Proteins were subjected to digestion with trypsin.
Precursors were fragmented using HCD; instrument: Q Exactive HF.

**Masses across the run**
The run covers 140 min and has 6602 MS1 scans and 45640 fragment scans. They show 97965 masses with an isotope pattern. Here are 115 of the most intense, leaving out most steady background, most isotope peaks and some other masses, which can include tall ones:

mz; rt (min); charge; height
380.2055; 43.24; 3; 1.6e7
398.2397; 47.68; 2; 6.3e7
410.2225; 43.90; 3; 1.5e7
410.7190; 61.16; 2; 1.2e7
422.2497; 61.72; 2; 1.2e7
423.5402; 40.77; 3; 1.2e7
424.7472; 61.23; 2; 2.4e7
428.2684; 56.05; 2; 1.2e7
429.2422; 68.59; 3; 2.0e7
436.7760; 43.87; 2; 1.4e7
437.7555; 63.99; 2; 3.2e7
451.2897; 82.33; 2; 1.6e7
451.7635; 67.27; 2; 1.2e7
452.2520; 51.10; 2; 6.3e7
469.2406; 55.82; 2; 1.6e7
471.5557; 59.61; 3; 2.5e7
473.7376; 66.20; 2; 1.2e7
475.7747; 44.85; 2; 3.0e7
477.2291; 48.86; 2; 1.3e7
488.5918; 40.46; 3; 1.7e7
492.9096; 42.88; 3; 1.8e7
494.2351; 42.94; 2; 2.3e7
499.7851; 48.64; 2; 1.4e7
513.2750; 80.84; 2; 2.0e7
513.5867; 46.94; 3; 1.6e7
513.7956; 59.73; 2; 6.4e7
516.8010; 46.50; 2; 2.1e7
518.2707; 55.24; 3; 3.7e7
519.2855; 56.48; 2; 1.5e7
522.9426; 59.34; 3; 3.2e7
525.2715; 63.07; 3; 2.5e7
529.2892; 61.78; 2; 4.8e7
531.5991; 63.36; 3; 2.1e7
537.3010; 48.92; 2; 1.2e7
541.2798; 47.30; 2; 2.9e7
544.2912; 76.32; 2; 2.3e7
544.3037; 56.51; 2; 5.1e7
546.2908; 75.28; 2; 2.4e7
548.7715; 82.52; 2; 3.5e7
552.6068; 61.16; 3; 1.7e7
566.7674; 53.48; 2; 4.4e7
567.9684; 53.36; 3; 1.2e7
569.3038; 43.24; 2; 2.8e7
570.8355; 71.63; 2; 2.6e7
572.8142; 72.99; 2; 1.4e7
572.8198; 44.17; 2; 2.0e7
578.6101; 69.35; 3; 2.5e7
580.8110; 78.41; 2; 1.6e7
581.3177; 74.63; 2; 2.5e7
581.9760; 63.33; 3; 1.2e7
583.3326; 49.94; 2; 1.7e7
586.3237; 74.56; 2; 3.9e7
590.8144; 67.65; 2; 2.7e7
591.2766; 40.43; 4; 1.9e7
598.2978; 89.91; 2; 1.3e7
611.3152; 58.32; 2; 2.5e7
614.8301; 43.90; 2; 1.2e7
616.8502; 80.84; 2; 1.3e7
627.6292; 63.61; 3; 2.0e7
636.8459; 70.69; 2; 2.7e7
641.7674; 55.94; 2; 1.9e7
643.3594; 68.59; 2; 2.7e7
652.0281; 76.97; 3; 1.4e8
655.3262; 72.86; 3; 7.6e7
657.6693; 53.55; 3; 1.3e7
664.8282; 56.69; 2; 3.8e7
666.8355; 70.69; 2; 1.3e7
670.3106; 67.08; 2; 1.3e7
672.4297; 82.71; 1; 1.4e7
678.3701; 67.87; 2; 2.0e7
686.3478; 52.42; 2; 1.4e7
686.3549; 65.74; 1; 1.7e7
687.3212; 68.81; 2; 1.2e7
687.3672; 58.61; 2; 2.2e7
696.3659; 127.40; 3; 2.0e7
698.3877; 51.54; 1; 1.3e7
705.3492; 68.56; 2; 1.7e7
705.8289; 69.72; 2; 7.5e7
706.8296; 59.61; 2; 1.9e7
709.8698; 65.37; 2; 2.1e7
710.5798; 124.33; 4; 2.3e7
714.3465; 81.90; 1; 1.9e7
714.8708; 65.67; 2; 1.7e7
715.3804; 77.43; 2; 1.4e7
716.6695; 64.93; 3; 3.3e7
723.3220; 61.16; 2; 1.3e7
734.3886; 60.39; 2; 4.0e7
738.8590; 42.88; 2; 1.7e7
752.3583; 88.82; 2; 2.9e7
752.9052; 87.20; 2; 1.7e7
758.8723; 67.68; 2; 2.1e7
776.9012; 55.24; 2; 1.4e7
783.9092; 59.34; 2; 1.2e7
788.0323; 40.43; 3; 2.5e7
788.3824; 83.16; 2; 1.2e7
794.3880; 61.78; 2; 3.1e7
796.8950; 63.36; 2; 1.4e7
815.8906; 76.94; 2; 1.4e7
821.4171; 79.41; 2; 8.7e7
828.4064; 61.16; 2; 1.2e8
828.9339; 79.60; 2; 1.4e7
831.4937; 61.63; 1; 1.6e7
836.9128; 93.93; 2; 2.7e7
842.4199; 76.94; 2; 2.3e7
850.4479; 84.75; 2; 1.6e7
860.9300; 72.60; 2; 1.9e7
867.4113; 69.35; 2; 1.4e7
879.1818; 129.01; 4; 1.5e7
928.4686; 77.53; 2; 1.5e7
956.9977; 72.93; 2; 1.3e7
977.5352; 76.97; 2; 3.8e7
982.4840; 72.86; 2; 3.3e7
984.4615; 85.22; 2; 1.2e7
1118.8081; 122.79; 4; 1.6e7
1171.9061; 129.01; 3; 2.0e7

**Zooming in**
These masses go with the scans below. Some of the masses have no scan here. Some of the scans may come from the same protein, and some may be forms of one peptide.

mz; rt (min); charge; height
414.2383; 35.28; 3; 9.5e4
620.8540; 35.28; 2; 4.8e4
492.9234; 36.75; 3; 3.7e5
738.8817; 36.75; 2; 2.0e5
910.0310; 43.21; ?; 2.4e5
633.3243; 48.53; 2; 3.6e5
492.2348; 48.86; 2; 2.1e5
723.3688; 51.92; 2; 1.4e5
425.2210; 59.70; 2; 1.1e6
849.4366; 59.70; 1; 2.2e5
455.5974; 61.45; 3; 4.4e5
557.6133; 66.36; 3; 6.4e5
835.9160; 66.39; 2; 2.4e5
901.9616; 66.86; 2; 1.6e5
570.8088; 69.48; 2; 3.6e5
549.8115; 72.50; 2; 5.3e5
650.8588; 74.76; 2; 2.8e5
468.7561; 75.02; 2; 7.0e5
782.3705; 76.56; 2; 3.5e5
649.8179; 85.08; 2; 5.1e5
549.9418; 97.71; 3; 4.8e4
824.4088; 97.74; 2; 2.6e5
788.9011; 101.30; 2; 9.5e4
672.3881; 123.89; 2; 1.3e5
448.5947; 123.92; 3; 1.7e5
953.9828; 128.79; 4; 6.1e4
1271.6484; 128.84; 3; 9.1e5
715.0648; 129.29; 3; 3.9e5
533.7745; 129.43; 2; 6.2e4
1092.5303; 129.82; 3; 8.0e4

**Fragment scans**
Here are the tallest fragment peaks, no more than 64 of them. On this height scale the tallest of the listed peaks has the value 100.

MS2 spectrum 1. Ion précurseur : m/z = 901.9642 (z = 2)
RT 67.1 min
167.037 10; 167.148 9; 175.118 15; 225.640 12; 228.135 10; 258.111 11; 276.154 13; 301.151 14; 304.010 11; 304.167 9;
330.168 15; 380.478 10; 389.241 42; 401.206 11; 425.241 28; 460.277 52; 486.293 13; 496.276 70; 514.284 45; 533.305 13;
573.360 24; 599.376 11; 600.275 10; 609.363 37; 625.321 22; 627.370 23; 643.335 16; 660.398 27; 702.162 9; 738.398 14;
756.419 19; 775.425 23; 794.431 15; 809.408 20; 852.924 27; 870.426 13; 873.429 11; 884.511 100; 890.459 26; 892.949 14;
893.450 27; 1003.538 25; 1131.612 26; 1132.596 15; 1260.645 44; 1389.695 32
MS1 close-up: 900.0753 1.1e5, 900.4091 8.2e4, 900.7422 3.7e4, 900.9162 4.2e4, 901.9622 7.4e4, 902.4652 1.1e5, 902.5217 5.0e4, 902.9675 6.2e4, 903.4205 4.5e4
Ranked matches:
* VSNLEEQLDVE(+14.02)TKER, 80%
* VSNLEEQLD(+14.02)VETKER, 5%
Peak labels under the best match: y1 (175.118) | y2 (304.167) | y4 (533.305) | y6 (775.425) | y7 (890.459) | y8 (1003.538) | y9 (1131.612) | y10 (1260.645) | y11 (1389.695) | b3 (301.151) | y7-NH3 (873.429) | precursor-H2O^2 (892.949) | precursor-NH3^2 (893.450)

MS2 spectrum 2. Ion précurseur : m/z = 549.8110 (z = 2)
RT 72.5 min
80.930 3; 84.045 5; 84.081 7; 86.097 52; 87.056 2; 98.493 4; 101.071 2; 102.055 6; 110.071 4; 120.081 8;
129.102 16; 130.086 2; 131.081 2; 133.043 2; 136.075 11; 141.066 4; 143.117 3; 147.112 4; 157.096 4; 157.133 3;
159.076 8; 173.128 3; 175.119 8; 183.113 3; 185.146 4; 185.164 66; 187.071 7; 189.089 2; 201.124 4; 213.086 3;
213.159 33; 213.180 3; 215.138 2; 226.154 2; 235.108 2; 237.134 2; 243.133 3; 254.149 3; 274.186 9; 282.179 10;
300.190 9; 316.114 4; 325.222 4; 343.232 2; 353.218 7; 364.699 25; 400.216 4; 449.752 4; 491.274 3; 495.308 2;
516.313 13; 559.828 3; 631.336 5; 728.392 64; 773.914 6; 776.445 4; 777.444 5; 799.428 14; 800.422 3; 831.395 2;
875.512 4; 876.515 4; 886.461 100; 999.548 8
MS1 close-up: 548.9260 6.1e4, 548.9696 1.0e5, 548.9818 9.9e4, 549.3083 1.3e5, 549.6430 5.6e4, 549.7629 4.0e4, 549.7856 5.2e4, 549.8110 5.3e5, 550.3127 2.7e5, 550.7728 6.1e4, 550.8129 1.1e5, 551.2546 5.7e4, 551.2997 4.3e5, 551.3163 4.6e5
Ranked matches:
* VLSAPDLEVR, 99%
Peak labels: y1 (175.119) | y2 (274.186) | y4 (516.313) | y5 (631.336) | y6 (728.392) | y6^2 (364.699) | y7 (799.428) | y7^2 (400.216) | y8 (886.461) | y9 (999.548) | b2 (213.159) | b3 (300.190) | y9-H2O^2 (491.274) | b3-H2O (282.179) | b4-H2O (353.218) | a2 (185.164) | SA-CO internal (131.081) | SA-H2O internal (141.066) | SA internal (159.076) | LS-CO internal (173.128) | LS-H2O internal (183.113) | LS internal (201.124) | PD internal (213.086) | LE-CO internal (215.138) | LE internal (243.133) | Imm-E-H2O (84.045) | Imm-L/I (86.097) | Imm-E (102.055)

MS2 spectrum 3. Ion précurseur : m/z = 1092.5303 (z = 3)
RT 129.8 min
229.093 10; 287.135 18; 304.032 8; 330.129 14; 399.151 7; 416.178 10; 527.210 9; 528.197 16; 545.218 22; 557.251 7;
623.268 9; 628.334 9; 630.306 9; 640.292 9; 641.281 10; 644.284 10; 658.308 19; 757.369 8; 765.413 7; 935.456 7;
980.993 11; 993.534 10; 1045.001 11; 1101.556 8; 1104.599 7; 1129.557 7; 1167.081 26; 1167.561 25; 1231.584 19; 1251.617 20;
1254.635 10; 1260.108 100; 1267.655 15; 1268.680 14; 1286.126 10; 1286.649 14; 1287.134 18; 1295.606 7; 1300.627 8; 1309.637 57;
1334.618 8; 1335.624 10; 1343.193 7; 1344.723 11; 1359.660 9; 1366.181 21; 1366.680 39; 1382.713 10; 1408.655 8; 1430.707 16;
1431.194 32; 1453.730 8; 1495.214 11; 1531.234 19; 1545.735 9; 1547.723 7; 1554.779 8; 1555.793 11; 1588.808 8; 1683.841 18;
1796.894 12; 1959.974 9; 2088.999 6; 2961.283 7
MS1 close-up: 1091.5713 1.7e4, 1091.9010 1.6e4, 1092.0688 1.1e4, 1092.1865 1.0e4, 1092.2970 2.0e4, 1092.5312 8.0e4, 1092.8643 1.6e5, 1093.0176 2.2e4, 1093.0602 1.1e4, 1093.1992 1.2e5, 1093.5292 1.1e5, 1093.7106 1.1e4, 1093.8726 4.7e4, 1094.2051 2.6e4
Ranked matches:
* TNAEEIVGEMLEYLETADYSIREEMVLK, 99%
Peak labels: y9 (1104.599) | y10 (1267.655) | y11 (1382.713) | y12 (1453.730) | y13 (1554.779) | y14 (1683.841) | y15 (1796.894) | y16 (1959.974) | y17 (2088.999) | y17^2 (1045.001) | y18^2 (1101.556) | y19^2 (1167.081) | y20^2 (1231.584) | y21^2 (1260.108) | y22^2 (1309.637) | y23^2 (1366.181) | y24^2 (1430.707) | y25^2 (1495.214) | b3 (287.135) | b4 (416.178) | b5 (545.218) | b6 (658.308) | b7 (757.369) | y21-NH3^2 (1251.617) | y22-H2O^2 (1300.627) | b4-NH3 (399.151) | b5-H2O (527.210) | b5-NH3 (528.197) | b6-H2O (640.292) | b6-NH3 (641.281) | a6 (630.306) | AEE internal (330.129) | y23^2 13C (1366.680) | y13 13C (1555.793)

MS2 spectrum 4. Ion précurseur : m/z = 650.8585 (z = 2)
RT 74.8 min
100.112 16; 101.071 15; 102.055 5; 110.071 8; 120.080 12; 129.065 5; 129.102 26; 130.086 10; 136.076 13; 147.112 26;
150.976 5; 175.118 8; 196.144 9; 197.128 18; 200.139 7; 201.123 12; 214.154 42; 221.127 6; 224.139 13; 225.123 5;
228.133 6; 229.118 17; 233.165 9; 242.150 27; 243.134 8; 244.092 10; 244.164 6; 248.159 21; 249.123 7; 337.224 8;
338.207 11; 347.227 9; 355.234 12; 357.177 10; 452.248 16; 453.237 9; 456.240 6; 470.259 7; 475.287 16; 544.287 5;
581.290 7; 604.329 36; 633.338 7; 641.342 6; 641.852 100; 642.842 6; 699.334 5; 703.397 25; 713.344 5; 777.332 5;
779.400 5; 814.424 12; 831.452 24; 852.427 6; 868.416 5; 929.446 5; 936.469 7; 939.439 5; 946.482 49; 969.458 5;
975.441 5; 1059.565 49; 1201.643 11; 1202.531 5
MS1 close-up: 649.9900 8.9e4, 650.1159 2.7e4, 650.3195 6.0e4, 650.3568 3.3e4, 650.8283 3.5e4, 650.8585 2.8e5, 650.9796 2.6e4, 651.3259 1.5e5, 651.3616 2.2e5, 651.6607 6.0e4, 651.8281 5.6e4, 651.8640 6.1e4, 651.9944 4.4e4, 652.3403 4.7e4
Ranked matches:
* QLLDQVEQVTK, 99%
Peak labels: y1 (147.112) | y2 (248.159) | y3 (347.227) | y4 (475.287) | y5 (604.329) | y6 (703.397) | y7 (831.452) | y8 (946.482) | y9 (1059.565) | b2 (242.150) | b3 (355.234) | b4 (470.259) | y1-H2O (129.102) | y1-NH3 (130.086) | y7-NH3 (814.424) | b2-H2O (224.139) | b2-NH3 (225.123) | b3-H2O (337.224) | b3-NH3 (338.207) | b4-H2O (452.248) | b4-NH3 (453.237) | b5-NH3 (581.290) | b8-H2O (936.469) | a1 (101.071) | a2 (214.154) | precursor-H2O^2 (641.852) | QV-CO internal (200.139) | VT internal (201.123) | QV internal (228.133) | LD internal (229.118) | DQ internal (244.092) | LDQ internal (357.177) | Imm-E (102.055)

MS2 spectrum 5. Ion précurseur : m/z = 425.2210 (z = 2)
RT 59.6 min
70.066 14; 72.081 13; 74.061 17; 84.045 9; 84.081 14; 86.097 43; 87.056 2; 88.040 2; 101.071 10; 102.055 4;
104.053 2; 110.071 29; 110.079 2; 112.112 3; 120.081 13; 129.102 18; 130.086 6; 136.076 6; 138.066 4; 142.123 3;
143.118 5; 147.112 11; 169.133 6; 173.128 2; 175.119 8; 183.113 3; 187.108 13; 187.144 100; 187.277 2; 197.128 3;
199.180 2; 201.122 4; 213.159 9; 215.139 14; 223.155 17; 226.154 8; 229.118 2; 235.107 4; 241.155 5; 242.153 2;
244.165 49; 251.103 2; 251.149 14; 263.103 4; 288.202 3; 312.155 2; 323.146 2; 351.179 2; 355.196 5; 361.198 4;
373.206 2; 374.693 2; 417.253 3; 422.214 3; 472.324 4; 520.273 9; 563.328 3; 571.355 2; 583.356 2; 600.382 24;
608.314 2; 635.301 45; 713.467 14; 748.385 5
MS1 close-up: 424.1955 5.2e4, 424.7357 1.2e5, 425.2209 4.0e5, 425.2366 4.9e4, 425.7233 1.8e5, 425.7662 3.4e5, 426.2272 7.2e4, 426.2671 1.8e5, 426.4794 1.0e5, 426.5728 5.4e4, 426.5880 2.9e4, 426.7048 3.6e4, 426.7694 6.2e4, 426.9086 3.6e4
Ranked matches:
* TLDFEPK, 98%
Peak labels: y1 (147.112) | y2 (244.165) | y3 (373.206) | y4 (520.273) | y5 (635.301) | y6 (748.385) | y6^2 (374.693) | b2 (215.139) | y1-H2O (129.102) | y1-NH3 (130.086) | y2-H2O (226.154) | y3-H2O (355.196) | b2-H2O (197.128) | b3-H2O (312.155) | a1 (74.061) | a2 (187.144) | LD-CO internal (201.122) | LD internal (229.118) | DF-CO internal (235.107) | DF internal (263.103) | Imm-P (70.066) | Imm-E-H2O (84.045) | Imm-K-NH3 (84.081) | Imm-L/I (86.097) | Imm-D (88.040) | Imm-E (102.055) | Imm-F (120.081)

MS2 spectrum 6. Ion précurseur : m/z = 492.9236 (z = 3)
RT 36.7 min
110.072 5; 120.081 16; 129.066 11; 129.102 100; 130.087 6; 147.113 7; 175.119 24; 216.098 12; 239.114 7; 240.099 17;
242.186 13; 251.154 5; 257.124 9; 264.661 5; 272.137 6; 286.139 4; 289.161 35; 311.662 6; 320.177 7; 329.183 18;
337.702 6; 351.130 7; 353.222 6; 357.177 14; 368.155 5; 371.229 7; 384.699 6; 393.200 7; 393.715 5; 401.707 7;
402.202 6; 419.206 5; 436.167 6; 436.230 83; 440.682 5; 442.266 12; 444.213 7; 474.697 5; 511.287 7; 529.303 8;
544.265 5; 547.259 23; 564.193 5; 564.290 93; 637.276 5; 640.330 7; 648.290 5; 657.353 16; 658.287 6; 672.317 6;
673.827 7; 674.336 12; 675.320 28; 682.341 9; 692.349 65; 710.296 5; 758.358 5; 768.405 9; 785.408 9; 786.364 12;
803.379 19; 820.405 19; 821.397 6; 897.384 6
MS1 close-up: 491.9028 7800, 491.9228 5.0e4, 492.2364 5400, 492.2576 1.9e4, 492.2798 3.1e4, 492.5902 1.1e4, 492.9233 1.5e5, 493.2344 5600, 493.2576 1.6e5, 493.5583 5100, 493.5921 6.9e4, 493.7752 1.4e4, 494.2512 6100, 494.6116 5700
Ranked matches:
* LKEASQQQQFNR, 99%
Peak labels: y1 (175.119) | y2 (289.161) | y3 (436.230) | y4 (564.290) | y5 (692.349) | y6 (820.405) | y11^2 (682.341) | b2 (242.186) | b3 (371.229) | b4 (442.266) | b5 (529.303) | b6 (657.353) | b6^2 (329.183) | b7 (785.408) | y2-NH3 (272.137) | y3-NH3 (419.206) | y4-NH3 (547.259) | y5-NH3 (675.320) | y6-NH3 (803.379) | y11-NH3^2 (673.827) | b3-H2O (353.222) | b5-H2O (511.287) | b6-NH3 (640.330) | b6-H2O^2 (320.177) | b7-NH3^2 (384.699) | SQ internal (216.098) | QQ internal (257.124) | Imm-F (120.081)

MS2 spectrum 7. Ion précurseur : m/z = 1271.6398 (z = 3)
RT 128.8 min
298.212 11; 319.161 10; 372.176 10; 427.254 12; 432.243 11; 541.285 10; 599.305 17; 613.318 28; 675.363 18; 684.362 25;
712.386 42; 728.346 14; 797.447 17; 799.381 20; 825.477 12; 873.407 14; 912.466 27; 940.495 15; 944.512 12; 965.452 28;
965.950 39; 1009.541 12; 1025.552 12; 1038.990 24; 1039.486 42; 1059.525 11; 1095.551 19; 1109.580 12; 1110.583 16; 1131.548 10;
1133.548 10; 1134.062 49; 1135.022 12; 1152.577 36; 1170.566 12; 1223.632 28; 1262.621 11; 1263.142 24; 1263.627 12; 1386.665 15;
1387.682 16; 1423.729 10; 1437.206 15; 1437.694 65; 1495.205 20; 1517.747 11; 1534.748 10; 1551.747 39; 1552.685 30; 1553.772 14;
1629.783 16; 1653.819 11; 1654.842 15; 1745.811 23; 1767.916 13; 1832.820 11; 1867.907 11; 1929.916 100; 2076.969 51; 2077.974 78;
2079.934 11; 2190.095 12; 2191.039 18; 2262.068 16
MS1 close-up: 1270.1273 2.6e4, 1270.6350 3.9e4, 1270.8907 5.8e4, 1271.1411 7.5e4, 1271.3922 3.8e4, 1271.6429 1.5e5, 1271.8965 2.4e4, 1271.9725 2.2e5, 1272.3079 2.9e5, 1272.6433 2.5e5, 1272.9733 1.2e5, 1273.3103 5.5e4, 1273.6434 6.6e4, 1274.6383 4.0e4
Ranked matches:
* ILEEKVLDPDSTVLAIFPSPMMYAGPTEVQWHAK, 90%
Peak labels: y4 (541.285) | y9 (1095.551) | y10 (1152.577) | y11 (1223.632) | y12 (1386.665) | y13 (1517.747) | y15 (1745.811) | y15^2 (873.407) | y16 (1832.820) | y17 (1929.916) | y17^2 (965.452) | y18 (2076.969) | y18^2 (1038.990) | y26^2 (1437.206) | b19-H2O^2 (1025.552) | LAI internal (298.212) | LEE internal (372.176) | PDSTVL internal (613.318) | y17^2 13C (965.950) | y18^2 13C (1039.486) | y18 13C (2077.974)

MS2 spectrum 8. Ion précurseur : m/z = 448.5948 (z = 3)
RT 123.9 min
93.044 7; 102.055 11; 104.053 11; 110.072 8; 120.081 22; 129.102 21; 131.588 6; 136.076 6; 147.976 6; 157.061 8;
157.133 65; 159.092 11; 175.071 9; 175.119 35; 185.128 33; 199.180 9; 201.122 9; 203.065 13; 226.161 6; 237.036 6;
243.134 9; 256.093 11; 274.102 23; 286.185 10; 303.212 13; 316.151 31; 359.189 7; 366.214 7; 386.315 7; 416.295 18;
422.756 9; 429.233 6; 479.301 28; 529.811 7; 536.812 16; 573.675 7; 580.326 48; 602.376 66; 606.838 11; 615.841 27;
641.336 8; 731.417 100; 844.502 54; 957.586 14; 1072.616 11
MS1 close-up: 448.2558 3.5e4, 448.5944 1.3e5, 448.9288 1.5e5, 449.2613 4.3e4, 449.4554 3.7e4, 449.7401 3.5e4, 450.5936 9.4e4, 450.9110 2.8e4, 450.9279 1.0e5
Ranked matches:
* LASDLLEWIRK, 99%
Peak labels: y2 (303.212) | y3 (416.295) | y4 (602.376) | y5 (731.417) | y5^2 (366.214) | y6 (844.502) | y6^2 (422.756) | y7 (957.586) | y7^2 (479.301) | y8 (1072.616) | y8^2 (536.812) | y9^2 (580.326) | y10^2 (615.841) | b2 (185.128) | y1-H2O (129.102) | y2-NH3 (286.185) | y10-H2O^2 (606.838) | a2 (157.133) | SD-CO internal (175.071) | SD internal (203.065) | LE internal (243.134) | ASD-H2O internal (256.093) | ASD internal (274.102) | SDL internal (316.151) | SDLL internal (429.233) | Imm-E (102.055) | Imm-W (159.092)

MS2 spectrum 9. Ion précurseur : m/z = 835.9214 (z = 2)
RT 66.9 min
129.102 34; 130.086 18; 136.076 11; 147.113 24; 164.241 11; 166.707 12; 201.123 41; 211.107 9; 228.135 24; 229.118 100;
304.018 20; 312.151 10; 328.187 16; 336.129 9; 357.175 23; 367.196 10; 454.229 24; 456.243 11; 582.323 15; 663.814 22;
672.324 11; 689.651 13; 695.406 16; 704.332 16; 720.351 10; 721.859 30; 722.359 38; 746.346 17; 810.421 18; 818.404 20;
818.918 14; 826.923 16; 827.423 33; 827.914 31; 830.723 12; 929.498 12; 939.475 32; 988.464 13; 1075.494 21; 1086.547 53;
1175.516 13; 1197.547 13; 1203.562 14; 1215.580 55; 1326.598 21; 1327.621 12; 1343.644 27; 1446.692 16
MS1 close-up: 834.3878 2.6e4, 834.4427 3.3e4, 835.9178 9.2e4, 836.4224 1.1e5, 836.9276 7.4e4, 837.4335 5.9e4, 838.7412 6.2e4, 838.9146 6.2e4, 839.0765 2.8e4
Ranked matches:
* VEVQEFEDIKSGYK, 99%
Peak labels: y1 (147.113) | y3 (367.196) | y4 (454.229) | y5 (582.323) | y6 (695.406) | y8 (939.475) | y9 (1086.547) | y10 (1215.580) | y11 (1343.644) | y11^2 (672.324) | y12^2 (721.859) | b2 (229.118) | b3 (328.187) | b4 (456.243) | y1-H2O (129.102) | y1-NH3 (130.086) | y11-NH3^2 (663.814) | b2-H2O (211.107) | a2 (201.123) | VQ internal (228.135) | EVQ internal (357.175) | Imm-Y (136.076) | y12^2 13C (722.359)

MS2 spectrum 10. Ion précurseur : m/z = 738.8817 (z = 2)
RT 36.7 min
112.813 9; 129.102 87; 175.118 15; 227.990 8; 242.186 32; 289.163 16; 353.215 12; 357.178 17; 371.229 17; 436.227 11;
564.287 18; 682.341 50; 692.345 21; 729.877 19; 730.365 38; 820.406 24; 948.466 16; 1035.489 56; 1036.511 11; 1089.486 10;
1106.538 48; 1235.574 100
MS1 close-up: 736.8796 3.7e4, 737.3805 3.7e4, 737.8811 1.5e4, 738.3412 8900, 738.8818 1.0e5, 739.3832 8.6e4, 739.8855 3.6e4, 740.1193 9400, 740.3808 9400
The same neutral mass as scan 6, at another charge and at about the same time. Recurring here: scan 6's b3, y1, y2, y3, y4, y5, y6 and y11^2.
Ranked matches:
* LKEASQQQQFNR, 99%
Peak labels: y1 (175.118) | y2 (289.163) | y3 (436.227) | y4 (564.287) | y5 (692.345) | y6 (820.406) | y7 (948.466) | y8 (1035.489) | y9 (1106.538) | y10 (1235.574) | y11^2 (682.341) | b2 (242.186) | b3 (371.229) | y9-NH3 (1089.486) | b3-H2O (353.215) | precursor-H2O^2 (729.877) | precursor-NH3^2 (730.365)

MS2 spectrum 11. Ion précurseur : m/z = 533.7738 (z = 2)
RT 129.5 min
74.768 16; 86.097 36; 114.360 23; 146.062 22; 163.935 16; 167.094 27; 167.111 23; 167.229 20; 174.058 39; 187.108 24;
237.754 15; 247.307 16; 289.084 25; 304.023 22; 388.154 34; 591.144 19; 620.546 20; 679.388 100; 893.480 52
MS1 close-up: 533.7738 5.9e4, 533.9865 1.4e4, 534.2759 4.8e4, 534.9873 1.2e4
Ranked matches: none found

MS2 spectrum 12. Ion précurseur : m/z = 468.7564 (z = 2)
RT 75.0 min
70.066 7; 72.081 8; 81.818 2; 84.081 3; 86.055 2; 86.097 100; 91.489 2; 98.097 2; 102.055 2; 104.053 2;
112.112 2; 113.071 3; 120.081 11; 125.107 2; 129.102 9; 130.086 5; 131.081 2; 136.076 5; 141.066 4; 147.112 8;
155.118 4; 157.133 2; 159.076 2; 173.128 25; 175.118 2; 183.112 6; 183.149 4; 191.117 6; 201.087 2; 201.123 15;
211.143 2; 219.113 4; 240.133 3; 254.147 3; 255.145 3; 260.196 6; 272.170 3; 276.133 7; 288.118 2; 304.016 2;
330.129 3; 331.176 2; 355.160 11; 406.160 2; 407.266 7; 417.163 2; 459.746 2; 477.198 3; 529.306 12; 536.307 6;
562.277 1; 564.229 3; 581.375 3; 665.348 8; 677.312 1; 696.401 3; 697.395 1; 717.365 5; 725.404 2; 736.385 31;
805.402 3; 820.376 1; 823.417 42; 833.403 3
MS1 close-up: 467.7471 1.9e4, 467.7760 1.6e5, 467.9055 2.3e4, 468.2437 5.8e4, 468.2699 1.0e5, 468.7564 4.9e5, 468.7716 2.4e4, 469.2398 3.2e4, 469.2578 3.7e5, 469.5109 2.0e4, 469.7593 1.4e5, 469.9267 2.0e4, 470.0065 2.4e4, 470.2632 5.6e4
Ranked matches:
* ISAEEFLK, 99%
Peak labels: y1 (147.112) | y2 (260.196) | y3 (407.266) | y4 (536.307) | y5 (665.348) | y6 (736.385) | y7 (823.417) | b2 (201.123) | b6 (677.312) | y1-H2O (129.102) | y1-NH3 (130.086) | y7-H2O (805.402) | b2-H2O (183.112) | b3-H2O (254.147) | a2 (173.128) | precursor-H2O^2 (459.746) | SA-CO internal (131.081) | SA-H2O internal (141.066) | SA internal (159.076) | AE internal (201.087) | SAE internal (288.118) | AEE internal (330.129) | EEF internal (406.160) | SAEE internal (417.163) | AEEF internal (477.198) | Imm-K-NH3 (84.081) | Imm-L/I (86.097) | Imm-E (102.055) | Imm-F (120.081)

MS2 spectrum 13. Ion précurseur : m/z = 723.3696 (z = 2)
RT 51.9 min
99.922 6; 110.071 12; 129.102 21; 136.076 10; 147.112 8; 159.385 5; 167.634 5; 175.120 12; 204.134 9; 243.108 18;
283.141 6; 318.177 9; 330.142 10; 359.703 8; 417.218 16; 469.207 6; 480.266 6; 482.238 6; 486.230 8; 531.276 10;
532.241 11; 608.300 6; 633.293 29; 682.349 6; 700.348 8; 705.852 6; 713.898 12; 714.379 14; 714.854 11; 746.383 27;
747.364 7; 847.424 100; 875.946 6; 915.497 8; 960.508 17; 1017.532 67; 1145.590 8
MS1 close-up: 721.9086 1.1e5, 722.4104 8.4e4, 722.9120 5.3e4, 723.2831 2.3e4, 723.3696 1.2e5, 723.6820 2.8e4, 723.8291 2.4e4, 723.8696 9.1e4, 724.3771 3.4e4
Ranked matches:
* VSNQGITLTDNQR, 99%
Peak labels: y1 (175.120) | y3 (417.218) | y4 (532.241) | y5 (633.293) | y6 (746.383) | y7 (847.424) | y8 (960.508) | y9 (1017.532) | y10 (1145.590) | b5 (486.230) | b3-H2O (283.141) | b5-NH3 (469.207) | b7-H2O (682.349) | precursor-NH3^2 (714.854) | NQ internal (243.108) | SNQ internal (330.142)

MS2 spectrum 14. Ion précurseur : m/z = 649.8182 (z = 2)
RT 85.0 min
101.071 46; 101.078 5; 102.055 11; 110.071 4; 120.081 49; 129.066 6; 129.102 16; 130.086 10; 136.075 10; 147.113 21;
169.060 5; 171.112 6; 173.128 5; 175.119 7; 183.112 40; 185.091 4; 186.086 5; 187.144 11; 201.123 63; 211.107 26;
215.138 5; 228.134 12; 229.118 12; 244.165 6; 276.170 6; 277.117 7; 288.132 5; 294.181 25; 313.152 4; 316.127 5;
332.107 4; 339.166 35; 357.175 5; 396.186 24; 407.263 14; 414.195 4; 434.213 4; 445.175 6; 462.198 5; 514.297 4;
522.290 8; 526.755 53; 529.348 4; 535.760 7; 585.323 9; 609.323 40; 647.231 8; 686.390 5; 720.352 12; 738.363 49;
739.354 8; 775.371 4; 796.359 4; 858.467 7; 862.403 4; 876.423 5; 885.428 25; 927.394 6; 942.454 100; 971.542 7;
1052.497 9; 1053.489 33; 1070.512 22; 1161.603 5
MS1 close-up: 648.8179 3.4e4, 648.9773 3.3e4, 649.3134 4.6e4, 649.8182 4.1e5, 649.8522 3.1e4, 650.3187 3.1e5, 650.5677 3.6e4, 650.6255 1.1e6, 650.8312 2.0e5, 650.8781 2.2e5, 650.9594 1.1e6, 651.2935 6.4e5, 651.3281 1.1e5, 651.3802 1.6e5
Ranked matches:
* EVQGFESDLFK, 99%
Peak labels: y1 (147.113) | y2 (294.181) | y3 (407.263) | y4 (522.290) | y5 (609.323) | y6 (738.363) | y7 (885.428) | y8 (942.454) | y9 (1070.512) | y9^2 (535.760) | b2 (229.118) | b3 (357.175) | b4 (414.195) | y1-H2O (129.102) | y1-NH3 (130.086) | y2-H2O (276.170) | y6-H2O (720.352) | y7-H2O^2 (434.213) | y9-H2O (1052.497) | y9-NH3 (1053.489) | y9-H2O^2 (526.755) | b2-H2O (211.107) | b3-H2O (339.166) | b4-H2O (396.186) | a1 (102.055) | a2 (201.123) | QG internal (186.086) | VQ internal (228.134) | FE internal (277.117) | ESD internal (332.107) | QGFE internal (462.198) | Imm-Q (101.071) | Imm-F (120.081)

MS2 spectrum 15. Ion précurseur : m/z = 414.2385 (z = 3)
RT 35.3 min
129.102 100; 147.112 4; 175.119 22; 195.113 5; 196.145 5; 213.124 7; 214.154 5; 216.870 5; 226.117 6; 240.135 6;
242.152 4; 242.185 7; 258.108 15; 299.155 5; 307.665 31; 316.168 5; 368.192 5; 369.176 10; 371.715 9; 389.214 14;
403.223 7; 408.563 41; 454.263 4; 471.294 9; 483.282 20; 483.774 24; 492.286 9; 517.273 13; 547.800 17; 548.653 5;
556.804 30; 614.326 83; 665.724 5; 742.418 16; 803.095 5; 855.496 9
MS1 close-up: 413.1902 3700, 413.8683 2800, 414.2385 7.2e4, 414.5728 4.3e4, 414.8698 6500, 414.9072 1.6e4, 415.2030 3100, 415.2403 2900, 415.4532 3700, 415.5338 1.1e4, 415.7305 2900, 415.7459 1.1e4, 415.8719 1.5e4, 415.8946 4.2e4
Ranked matches:
* KEQIKPQVDR, 99%
Peak labels: y1 (175.119) | y3 (389.214) | y3^2 (195.113) | y4 (517.273) | y5 (614.326) | y5^2 (307.665) | y6 (742.418) | y6^2 (371.715) | y7 (855.496) | y8^2 (492.286) | y9^2 (556.804) | y5-NH3^2 (299.155) | y8-H2O^2 (483.282) | y8-NH3^2 (483.774) | y9-H2O^2 (547.800) | b2-H2O (240.135) | b3-H2O (368.192) | b3-NH3 (369.176) | precursor-NH3^3 (408.563) | QI-CO internal (214.154) | PQ internal (226.117) | QI internal (242.152) | IK internal (242.185) | EQ internal (258.108)

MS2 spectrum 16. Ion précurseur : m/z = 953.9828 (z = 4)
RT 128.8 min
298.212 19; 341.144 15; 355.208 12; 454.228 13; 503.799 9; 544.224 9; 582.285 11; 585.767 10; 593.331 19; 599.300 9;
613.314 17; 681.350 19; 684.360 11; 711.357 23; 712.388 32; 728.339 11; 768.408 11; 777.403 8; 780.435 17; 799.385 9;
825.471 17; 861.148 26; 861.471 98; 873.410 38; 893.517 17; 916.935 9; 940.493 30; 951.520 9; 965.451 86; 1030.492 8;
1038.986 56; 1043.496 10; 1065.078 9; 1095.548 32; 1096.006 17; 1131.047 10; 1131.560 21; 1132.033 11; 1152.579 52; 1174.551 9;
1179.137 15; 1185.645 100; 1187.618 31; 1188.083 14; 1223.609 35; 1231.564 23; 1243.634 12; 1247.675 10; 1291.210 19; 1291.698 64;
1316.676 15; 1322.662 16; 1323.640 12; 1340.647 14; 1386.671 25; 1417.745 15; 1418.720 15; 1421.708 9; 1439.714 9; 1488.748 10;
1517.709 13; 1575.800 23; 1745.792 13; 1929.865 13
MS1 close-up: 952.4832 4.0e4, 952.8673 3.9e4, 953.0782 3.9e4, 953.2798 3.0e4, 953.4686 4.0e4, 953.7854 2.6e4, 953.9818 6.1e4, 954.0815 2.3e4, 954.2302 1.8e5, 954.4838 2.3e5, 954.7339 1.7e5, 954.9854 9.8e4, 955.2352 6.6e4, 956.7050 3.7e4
Same neutral mass as scan 7, in a different charge state and at about the same time. The peaks in common include that scan's y9, y10, y11, y12, y15, y15^2, y17^2 and y18^2.
Ranked matches:
* ILEEKVLDPDSTVLAIFPSPMMYAGPTEVQWHAK, 90%
Peak labels: y3 (355.208) | y6 (768.408) | y9 (1095.548) | y10 (1152.579) | y11 (1223.609) | y12 (1386.671) | y13 (1517.709) | y15 (1745.792) | y15^2 (873.410) | y16^2 (916.935) | y17 (1929.865) | y17^2 (965.451) | y18^2 (1038.986) | y20^2 (1131.047) | y18-NH3^2 (1030.492) | b12-H2O (1322.662) | b12-NH3 (1323.640) | LAI internal (298.212) | PSPMM internal (544.224) | PDSTVL internal (613.314)

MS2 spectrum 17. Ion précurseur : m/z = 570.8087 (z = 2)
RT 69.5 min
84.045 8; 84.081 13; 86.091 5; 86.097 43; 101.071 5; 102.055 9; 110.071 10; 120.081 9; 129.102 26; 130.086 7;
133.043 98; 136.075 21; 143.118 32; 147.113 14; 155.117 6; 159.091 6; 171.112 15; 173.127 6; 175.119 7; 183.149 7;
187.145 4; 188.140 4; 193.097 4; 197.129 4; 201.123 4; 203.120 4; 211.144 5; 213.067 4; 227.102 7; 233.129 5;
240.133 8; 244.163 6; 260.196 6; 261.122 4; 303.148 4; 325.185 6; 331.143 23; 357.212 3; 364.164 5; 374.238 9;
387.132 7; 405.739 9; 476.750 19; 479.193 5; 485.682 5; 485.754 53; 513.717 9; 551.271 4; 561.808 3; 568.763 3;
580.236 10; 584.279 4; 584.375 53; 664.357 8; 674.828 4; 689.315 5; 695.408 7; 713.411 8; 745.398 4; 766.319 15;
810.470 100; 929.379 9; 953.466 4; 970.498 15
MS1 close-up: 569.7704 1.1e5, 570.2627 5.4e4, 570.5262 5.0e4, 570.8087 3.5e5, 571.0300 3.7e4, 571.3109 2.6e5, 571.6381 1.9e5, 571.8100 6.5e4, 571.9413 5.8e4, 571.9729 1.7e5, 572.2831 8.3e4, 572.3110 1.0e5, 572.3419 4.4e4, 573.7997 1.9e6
Ranked matches:
* GIC(+57.02)PEPINLK, 99%
Peak labels: y1 (147.113) | y2 (260.196) | y3 (374.238) | y5 (584.375) | y6 (713.411) | y6^2 (357.212) | y7 (810.470) | y7^2 (405.739) | y8 (970.498) | y8^2 (485.754) | b2 (171.112) | b3 (331.143) | y1-H2O (129.102) | y1-NH3 (130.086) | y6-H2O (695.408) | y8-NH3 (953.466) | y8-H2O^2 (476.750) | a2 (143.118) | a3 (303.148) | PI-CO internal (183.149) | PI internal (211.144) | PE internal (227.102) | PIN internal (325.185) | C(+57.02)PE internal (387.132) | Imm-E-H2O (84.045) | Imm-K-NH3 (84.081) | Imm-L/I (86.097) | Imm-E (102.055) | Imm-C(cam) (133.043)

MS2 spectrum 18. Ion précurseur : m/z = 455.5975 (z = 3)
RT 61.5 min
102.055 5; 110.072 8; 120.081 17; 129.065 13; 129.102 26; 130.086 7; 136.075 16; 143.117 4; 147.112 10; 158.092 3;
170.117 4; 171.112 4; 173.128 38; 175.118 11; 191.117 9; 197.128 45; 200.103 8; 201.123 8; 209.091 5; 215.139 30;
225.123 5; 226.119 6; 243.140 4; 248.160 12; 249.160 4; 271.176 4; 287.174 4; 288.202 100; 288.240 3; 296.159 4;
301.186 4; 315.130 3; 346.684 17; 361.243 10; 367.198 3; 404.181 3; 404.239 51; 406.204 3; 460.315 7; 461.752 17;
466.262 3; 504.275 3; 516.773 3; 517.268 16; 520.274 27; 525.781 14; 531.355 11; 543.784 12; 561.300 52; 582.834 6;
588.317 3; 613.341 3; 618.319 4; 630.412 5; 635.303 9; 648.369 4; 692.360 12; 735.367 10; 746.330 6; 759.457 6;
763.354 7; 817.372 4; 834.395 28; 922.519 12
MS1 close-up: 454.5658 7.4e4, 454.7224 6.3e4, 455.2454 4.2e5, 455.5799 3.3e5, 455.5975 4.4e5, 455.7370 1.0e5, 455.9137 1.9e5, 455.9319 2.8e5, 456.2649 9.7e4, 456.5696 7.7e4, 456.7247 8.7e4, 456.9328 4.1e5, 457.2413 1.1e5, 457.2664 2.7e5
Ranked matches:
* SLNKYEVAIVTK, 98%
Peak labels: y1 (147.112) | y2 (248.160) | y4 (460.315) | y5 (531.355) | y6 (630.412) | y7 (759.457) | y8 (922.519) | y10^2 (582.834) | b2 (201.123) | b6 (735.367) | y1-H2O (129.102) | y1-NH3 (130.086) | b5-H2O (588.317) | a2 (173.128) | a3 (287.174) | Imm-E (102.055) | Imm-Y (136.075)

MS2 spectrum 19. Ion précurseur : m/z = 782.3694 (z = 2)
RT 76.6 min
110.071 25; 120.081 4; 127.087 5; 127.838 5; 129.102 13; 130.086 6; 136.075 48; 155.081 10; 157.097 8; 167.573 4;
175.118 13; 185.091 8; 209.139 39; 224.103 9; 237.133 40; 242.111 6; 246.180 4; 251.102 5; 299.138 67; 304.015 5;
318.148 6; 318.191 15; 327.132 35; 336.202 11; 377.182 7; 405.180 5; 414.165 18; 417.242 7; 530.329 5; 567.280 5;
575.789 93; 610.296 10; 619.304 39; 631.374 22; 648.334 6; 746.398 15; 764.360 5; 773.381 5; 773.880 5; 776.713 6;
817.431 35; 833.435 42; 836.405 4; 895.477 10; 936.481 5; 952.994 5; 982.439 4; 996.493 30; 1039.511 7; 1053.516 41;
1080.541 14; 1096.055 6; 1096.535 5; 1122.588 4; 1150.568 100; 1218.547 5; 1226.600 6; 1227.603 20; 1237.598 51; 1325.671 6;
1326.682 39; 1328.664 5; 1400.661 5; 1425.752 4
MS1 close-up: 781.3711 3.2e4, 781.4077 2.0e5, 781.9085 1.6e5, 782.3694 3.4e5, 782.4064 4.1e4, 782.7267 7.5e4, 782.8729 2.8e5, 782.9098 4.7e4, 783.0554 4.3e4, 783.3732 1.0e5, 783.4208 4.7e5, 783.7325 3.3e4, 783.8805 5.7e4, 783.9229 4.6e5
Ranked matches:
* YYSPGYSDTLLER, 99%
Peak labels: y1 (175.118) | y3 (417.242) | y4 (530.329) | y5 (631.374) | y6 (746.398) | y7 (833.435) | y8 (996.493) | y9 (1053.516) | y10 (1150.568) | y10^2 (575.789) | y11 (1237.598) | y11^2 (619.304) | y12 (1400.661) | b2 (327.132) | b3 (414.165) | y10-NH3^2 (567.280) | y11-H2O^2 (610.296) | a2 (299.138) | PG-CO internal (127.087) | PG internal (155.081) | SP-CO internal (157.097) | SP internal (185.091) | SPG-H2O internal (224.103) | SPG internal (242.111) | YS internal (251.102) | Imm-Y (136.075)

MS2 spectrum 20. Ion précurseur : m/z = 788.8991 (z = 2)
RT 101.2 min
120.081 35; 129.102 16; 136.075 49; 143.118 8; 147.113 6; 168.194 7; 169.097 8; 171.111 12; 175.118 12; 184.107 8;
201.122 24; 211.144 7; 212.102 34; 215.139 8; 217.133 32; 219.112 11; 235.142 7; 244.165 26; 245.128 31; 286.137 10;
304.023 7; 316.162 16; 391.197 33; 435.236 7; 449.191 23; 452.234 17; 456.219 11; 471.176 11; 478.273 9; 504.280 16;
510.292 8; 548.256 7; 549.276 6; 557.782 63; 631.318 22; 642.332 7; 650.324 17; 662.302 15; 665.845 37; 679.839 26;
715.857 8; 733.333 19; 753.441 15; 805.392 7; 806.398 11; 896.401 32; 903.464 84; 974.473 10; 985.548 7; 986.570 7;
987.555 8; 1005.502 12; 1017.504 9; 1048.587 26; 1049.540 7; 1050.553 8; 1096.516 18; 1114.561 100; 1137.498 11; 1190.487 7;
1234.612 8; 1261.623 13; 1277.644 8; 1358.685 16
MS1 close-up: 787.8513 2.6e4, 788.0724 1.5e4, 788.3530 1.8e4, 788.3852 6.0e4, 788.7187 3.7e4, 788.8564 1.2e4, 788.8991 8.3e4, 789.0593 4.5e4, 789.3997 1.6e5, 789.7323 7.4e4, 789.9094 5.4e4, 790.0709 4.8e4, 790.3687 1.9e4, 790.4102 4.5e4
Ranked matches:
* FAPFPNPGVGDFVGR, 99%
Peak labels: y1 (175.118) | y4 (478.273) | y6 (650.324) | y8 (806.398) | y9 (903.464) | y9^2 (452.234) | y10 (1017.504) | y11 (1114.561) | y11^2 (557.782) | y12 (1261.623) | y12^2 (631.318) | y13 (1358.685) | y13^2 (679.839) | b2 (219.112) | b3 (316.162) | y11-NH3^2 (549.276) | PFPN internal (456.219) | Imm-F (120.081)

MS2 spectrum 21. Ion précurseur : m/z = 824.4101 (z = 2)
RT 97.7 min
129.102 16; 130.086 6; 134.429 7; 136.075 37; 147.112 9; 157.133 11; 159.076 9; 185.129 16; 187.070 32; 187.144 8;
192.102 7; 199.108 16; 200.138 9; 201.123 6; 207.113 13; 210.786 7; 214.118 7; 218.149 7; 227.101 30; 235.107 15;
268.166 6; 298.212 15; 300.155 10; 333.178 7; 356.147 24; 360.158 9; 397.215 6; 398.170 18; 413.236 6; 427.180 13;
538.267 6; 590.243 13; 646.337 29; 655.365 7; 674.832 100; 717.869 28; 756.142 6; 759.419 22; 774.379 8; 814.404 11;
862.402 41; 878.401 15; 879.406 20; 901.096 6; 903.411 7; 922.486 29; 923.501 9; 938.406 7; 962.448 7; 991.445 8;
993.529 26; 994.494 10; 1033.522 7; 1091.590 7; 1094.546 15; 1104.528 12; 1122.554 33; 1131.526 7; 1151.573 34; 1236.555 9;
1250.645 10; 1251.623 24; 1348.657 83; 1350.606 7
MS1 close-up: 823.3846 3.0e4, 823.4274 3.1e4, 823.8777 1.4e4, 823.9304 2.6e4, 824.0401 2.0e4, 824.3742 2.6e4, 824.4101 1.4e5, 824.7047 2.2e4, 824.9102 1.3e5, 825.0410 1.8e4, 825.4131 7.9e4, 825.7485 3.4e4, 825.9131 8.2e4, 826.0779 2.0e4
Ranked matches:
* DALPEEAYIAELDAK, 99%
Peak labels: y1 (147.112) | y2 (218.149) | y3 (333.178) | y6 (646.337) | y7 (759.419) | y8 (922.486) | y9 (993.529) | y10 (1122.554) | y11 (1251.623) | y12 (1348.657) | y12^2 (674.832) | b2 (187.070) | b3 (300.155) | y1-H2O (129.102) | y1-NH3 (130.086) | y2-H2O (200.138) | y2-NH3 (201.123) | a2 (159.076) | AL-CO internal (157.133) | AL internal (185.129) | PE-CO internal (199.108) | AY-CO internal (207.113) | PE internal (227.101) | AY internal (235.107) | PEEA internal (427.180) | PEEAY internal (590.243) | Imm-Y (136.075)

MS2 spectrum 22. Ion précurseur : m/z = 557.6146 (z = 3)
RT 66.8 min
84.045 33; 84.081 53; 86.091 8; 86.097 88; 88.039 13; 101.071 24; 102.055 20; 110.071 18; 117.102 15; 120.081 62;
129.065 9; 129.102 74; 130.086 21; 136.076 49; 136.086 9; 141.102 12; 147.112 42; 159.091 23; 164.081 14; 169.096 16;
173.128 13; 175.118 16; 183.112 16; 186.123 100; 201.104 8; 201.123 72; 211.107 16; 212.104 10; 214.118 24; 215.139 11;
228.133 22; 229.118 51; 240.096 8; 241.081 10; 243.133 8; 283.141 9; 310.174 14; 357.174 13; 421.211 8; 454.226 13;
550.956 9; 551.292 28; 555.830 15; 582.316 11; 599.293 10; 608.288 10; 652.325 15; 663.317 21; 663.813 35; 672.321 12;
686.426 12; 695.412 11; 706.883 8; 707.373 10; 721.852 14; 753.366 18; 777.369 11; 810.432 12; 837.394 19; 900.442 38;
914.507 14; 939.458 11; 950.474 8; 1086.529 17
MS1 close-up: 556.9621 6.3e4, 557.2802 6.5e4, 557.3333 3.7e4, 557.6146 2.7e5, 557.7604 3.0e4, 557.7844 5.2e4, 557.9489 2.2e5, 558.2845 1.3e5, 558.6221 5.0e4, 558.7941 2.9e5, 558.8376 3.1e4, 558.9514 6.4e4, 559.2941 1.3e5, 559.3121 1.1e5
The same neutral mass as scan 9, at another charge and at about the same time. Recurring here: that scan's y1, y4, y5, y6, y8, y9, y11^2 and y12^2.
Ranked matches:
* VEVQEFEDIKSGYK, 99%
Peak labels: y1 (147.112) | y2 (310.174) | y4 (454.226) | y5 (582.316) | y6 (695.412) | y7 (810.432) | y8 (939.458) | y9 (1086.529) | y10^2 (608.288) | y11^2 (672.321) | y12^2 (721.852) | b2 (229.118) | y1-H2O (129.102) | y1-NH3 (130.086) | y10-H2O^2 (599.293) | y11-H2O^2 (663.317) | y11-NH3^2 (663.813) | y13-H2O^2 (777.369) | b2-H2O (211.107) | a2 (201.123) | VQ internal (228.133) | EVQ internal (357.174) | Imm-E-H2O (84.045) | Imm-K-NH3 (84.081) | Imm-L/I (86.097) | Imm-D (88.039) | Imm-Q (101.071) | Imm-E (102.055) | Imm-F (120.081) | Imm-Y (136.076)

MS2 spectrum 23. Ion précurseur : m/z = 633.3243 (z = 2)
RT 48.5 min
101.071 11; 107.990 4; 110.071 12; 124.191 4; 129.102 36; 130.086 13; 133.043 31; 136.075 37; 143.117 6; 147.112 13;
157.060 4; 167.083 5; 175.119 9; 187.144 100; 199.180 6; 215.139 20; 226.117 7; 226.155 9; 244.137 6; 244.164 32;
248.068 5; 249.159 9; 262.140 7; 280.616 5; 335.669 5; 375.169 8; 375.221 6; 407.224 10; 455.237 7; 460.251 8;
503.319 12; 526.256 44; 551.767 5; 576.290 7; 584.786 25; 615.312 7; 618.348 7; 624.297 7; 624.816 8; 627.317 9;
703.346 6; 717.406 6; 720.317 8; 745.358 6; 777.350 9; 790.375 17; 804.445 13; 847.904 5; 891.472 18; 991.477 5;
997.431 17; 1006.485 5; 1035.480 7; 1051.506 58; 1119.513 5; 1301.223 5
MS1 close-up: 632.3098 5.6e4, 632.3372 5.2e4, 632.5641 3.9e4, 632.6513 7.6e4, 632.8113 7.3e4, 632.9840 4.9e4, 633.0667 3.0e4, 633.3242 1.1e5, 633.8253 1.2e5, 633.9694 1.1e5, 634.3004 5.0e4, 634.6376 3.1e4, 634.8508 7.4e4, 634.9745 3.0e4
Ranked matches:
* TIC(+57.02)SSVDKLDK, 99%
Peak labels: y1 (147.112) | y2 (262.140) | y3 (375.221) | y4 (503.319) | y5 (618.348) | y6 (717.406) | y7 (804.445) | y8 (891.472) | y9 (1051.506) | y9^2 (526.256) | b2 (215.139) | b3 (375.169) | b10 (1119.513) | y1-H2O (129.102) | y1-NH3 (130.086) | a2 (187.144) | precursor-NH3^2 (624.816) | C(+57.02)S internal (248.068) | Imm-C(cam) (133.043)

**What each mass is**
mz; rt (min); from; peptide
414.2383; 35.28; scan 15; KEQIKPQVDR
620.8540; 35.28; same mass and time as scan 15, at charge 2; KEQIKPQVDR
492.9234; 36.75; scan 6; LKEASQQQQFNR
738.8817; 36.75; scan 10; LKEASQQQQFNR
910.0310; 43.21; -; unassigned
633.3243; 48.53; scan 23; TIC(+57.02)SSVDKLDK
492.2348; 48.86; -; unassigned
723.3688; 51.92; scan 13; VSNQGITLTDNQR
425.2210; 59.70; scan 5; TLDFEPK
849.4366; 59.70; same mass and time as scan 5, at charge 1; TLDFEPK
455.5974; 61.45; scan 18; SLNKYEVAIVTK
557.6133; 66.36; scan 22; VEVQEFEDIKSGYK
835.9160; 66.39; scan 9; VEVQEFEDIKSGYK
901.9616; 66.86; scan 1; VSNLEEQLDVE(+14.02)TKER (site uncertain)
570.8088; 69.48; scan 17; GIC(+57.02)PEPINLK
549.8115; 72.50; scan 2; VLSAPDLEVR
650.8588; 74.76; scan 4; QLLDQVEQVTK
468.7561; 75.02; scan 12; ISAEEFLK
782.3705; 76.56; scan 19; YYSPGYSDTLLER
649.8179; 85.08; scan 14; EVQGFESDLFK
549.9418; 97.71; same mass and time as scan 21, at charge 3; DALPEEAYIAELDAK
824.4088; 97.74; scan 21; DALPEEAYIAELDAK
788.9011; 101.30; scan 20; FAPFPNPGVGDFVGR
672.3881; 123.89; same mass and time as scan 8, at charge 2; LASDLLEWIRK
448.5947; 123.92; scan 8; LASDLLEWIRK
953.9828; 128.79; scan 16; ILEEKVLDPDSTVLAIFPSPMMYAGPTEVQWHAK
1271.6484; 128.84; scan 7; ILEEKVLDPDSTVLAIFPSPMMYAGPTEVQWHAK
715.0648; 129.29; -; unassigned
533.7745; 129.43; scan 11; unassigned
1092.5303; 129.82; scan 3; TNAEEIVGEMLEYLETADYSIREEMVLK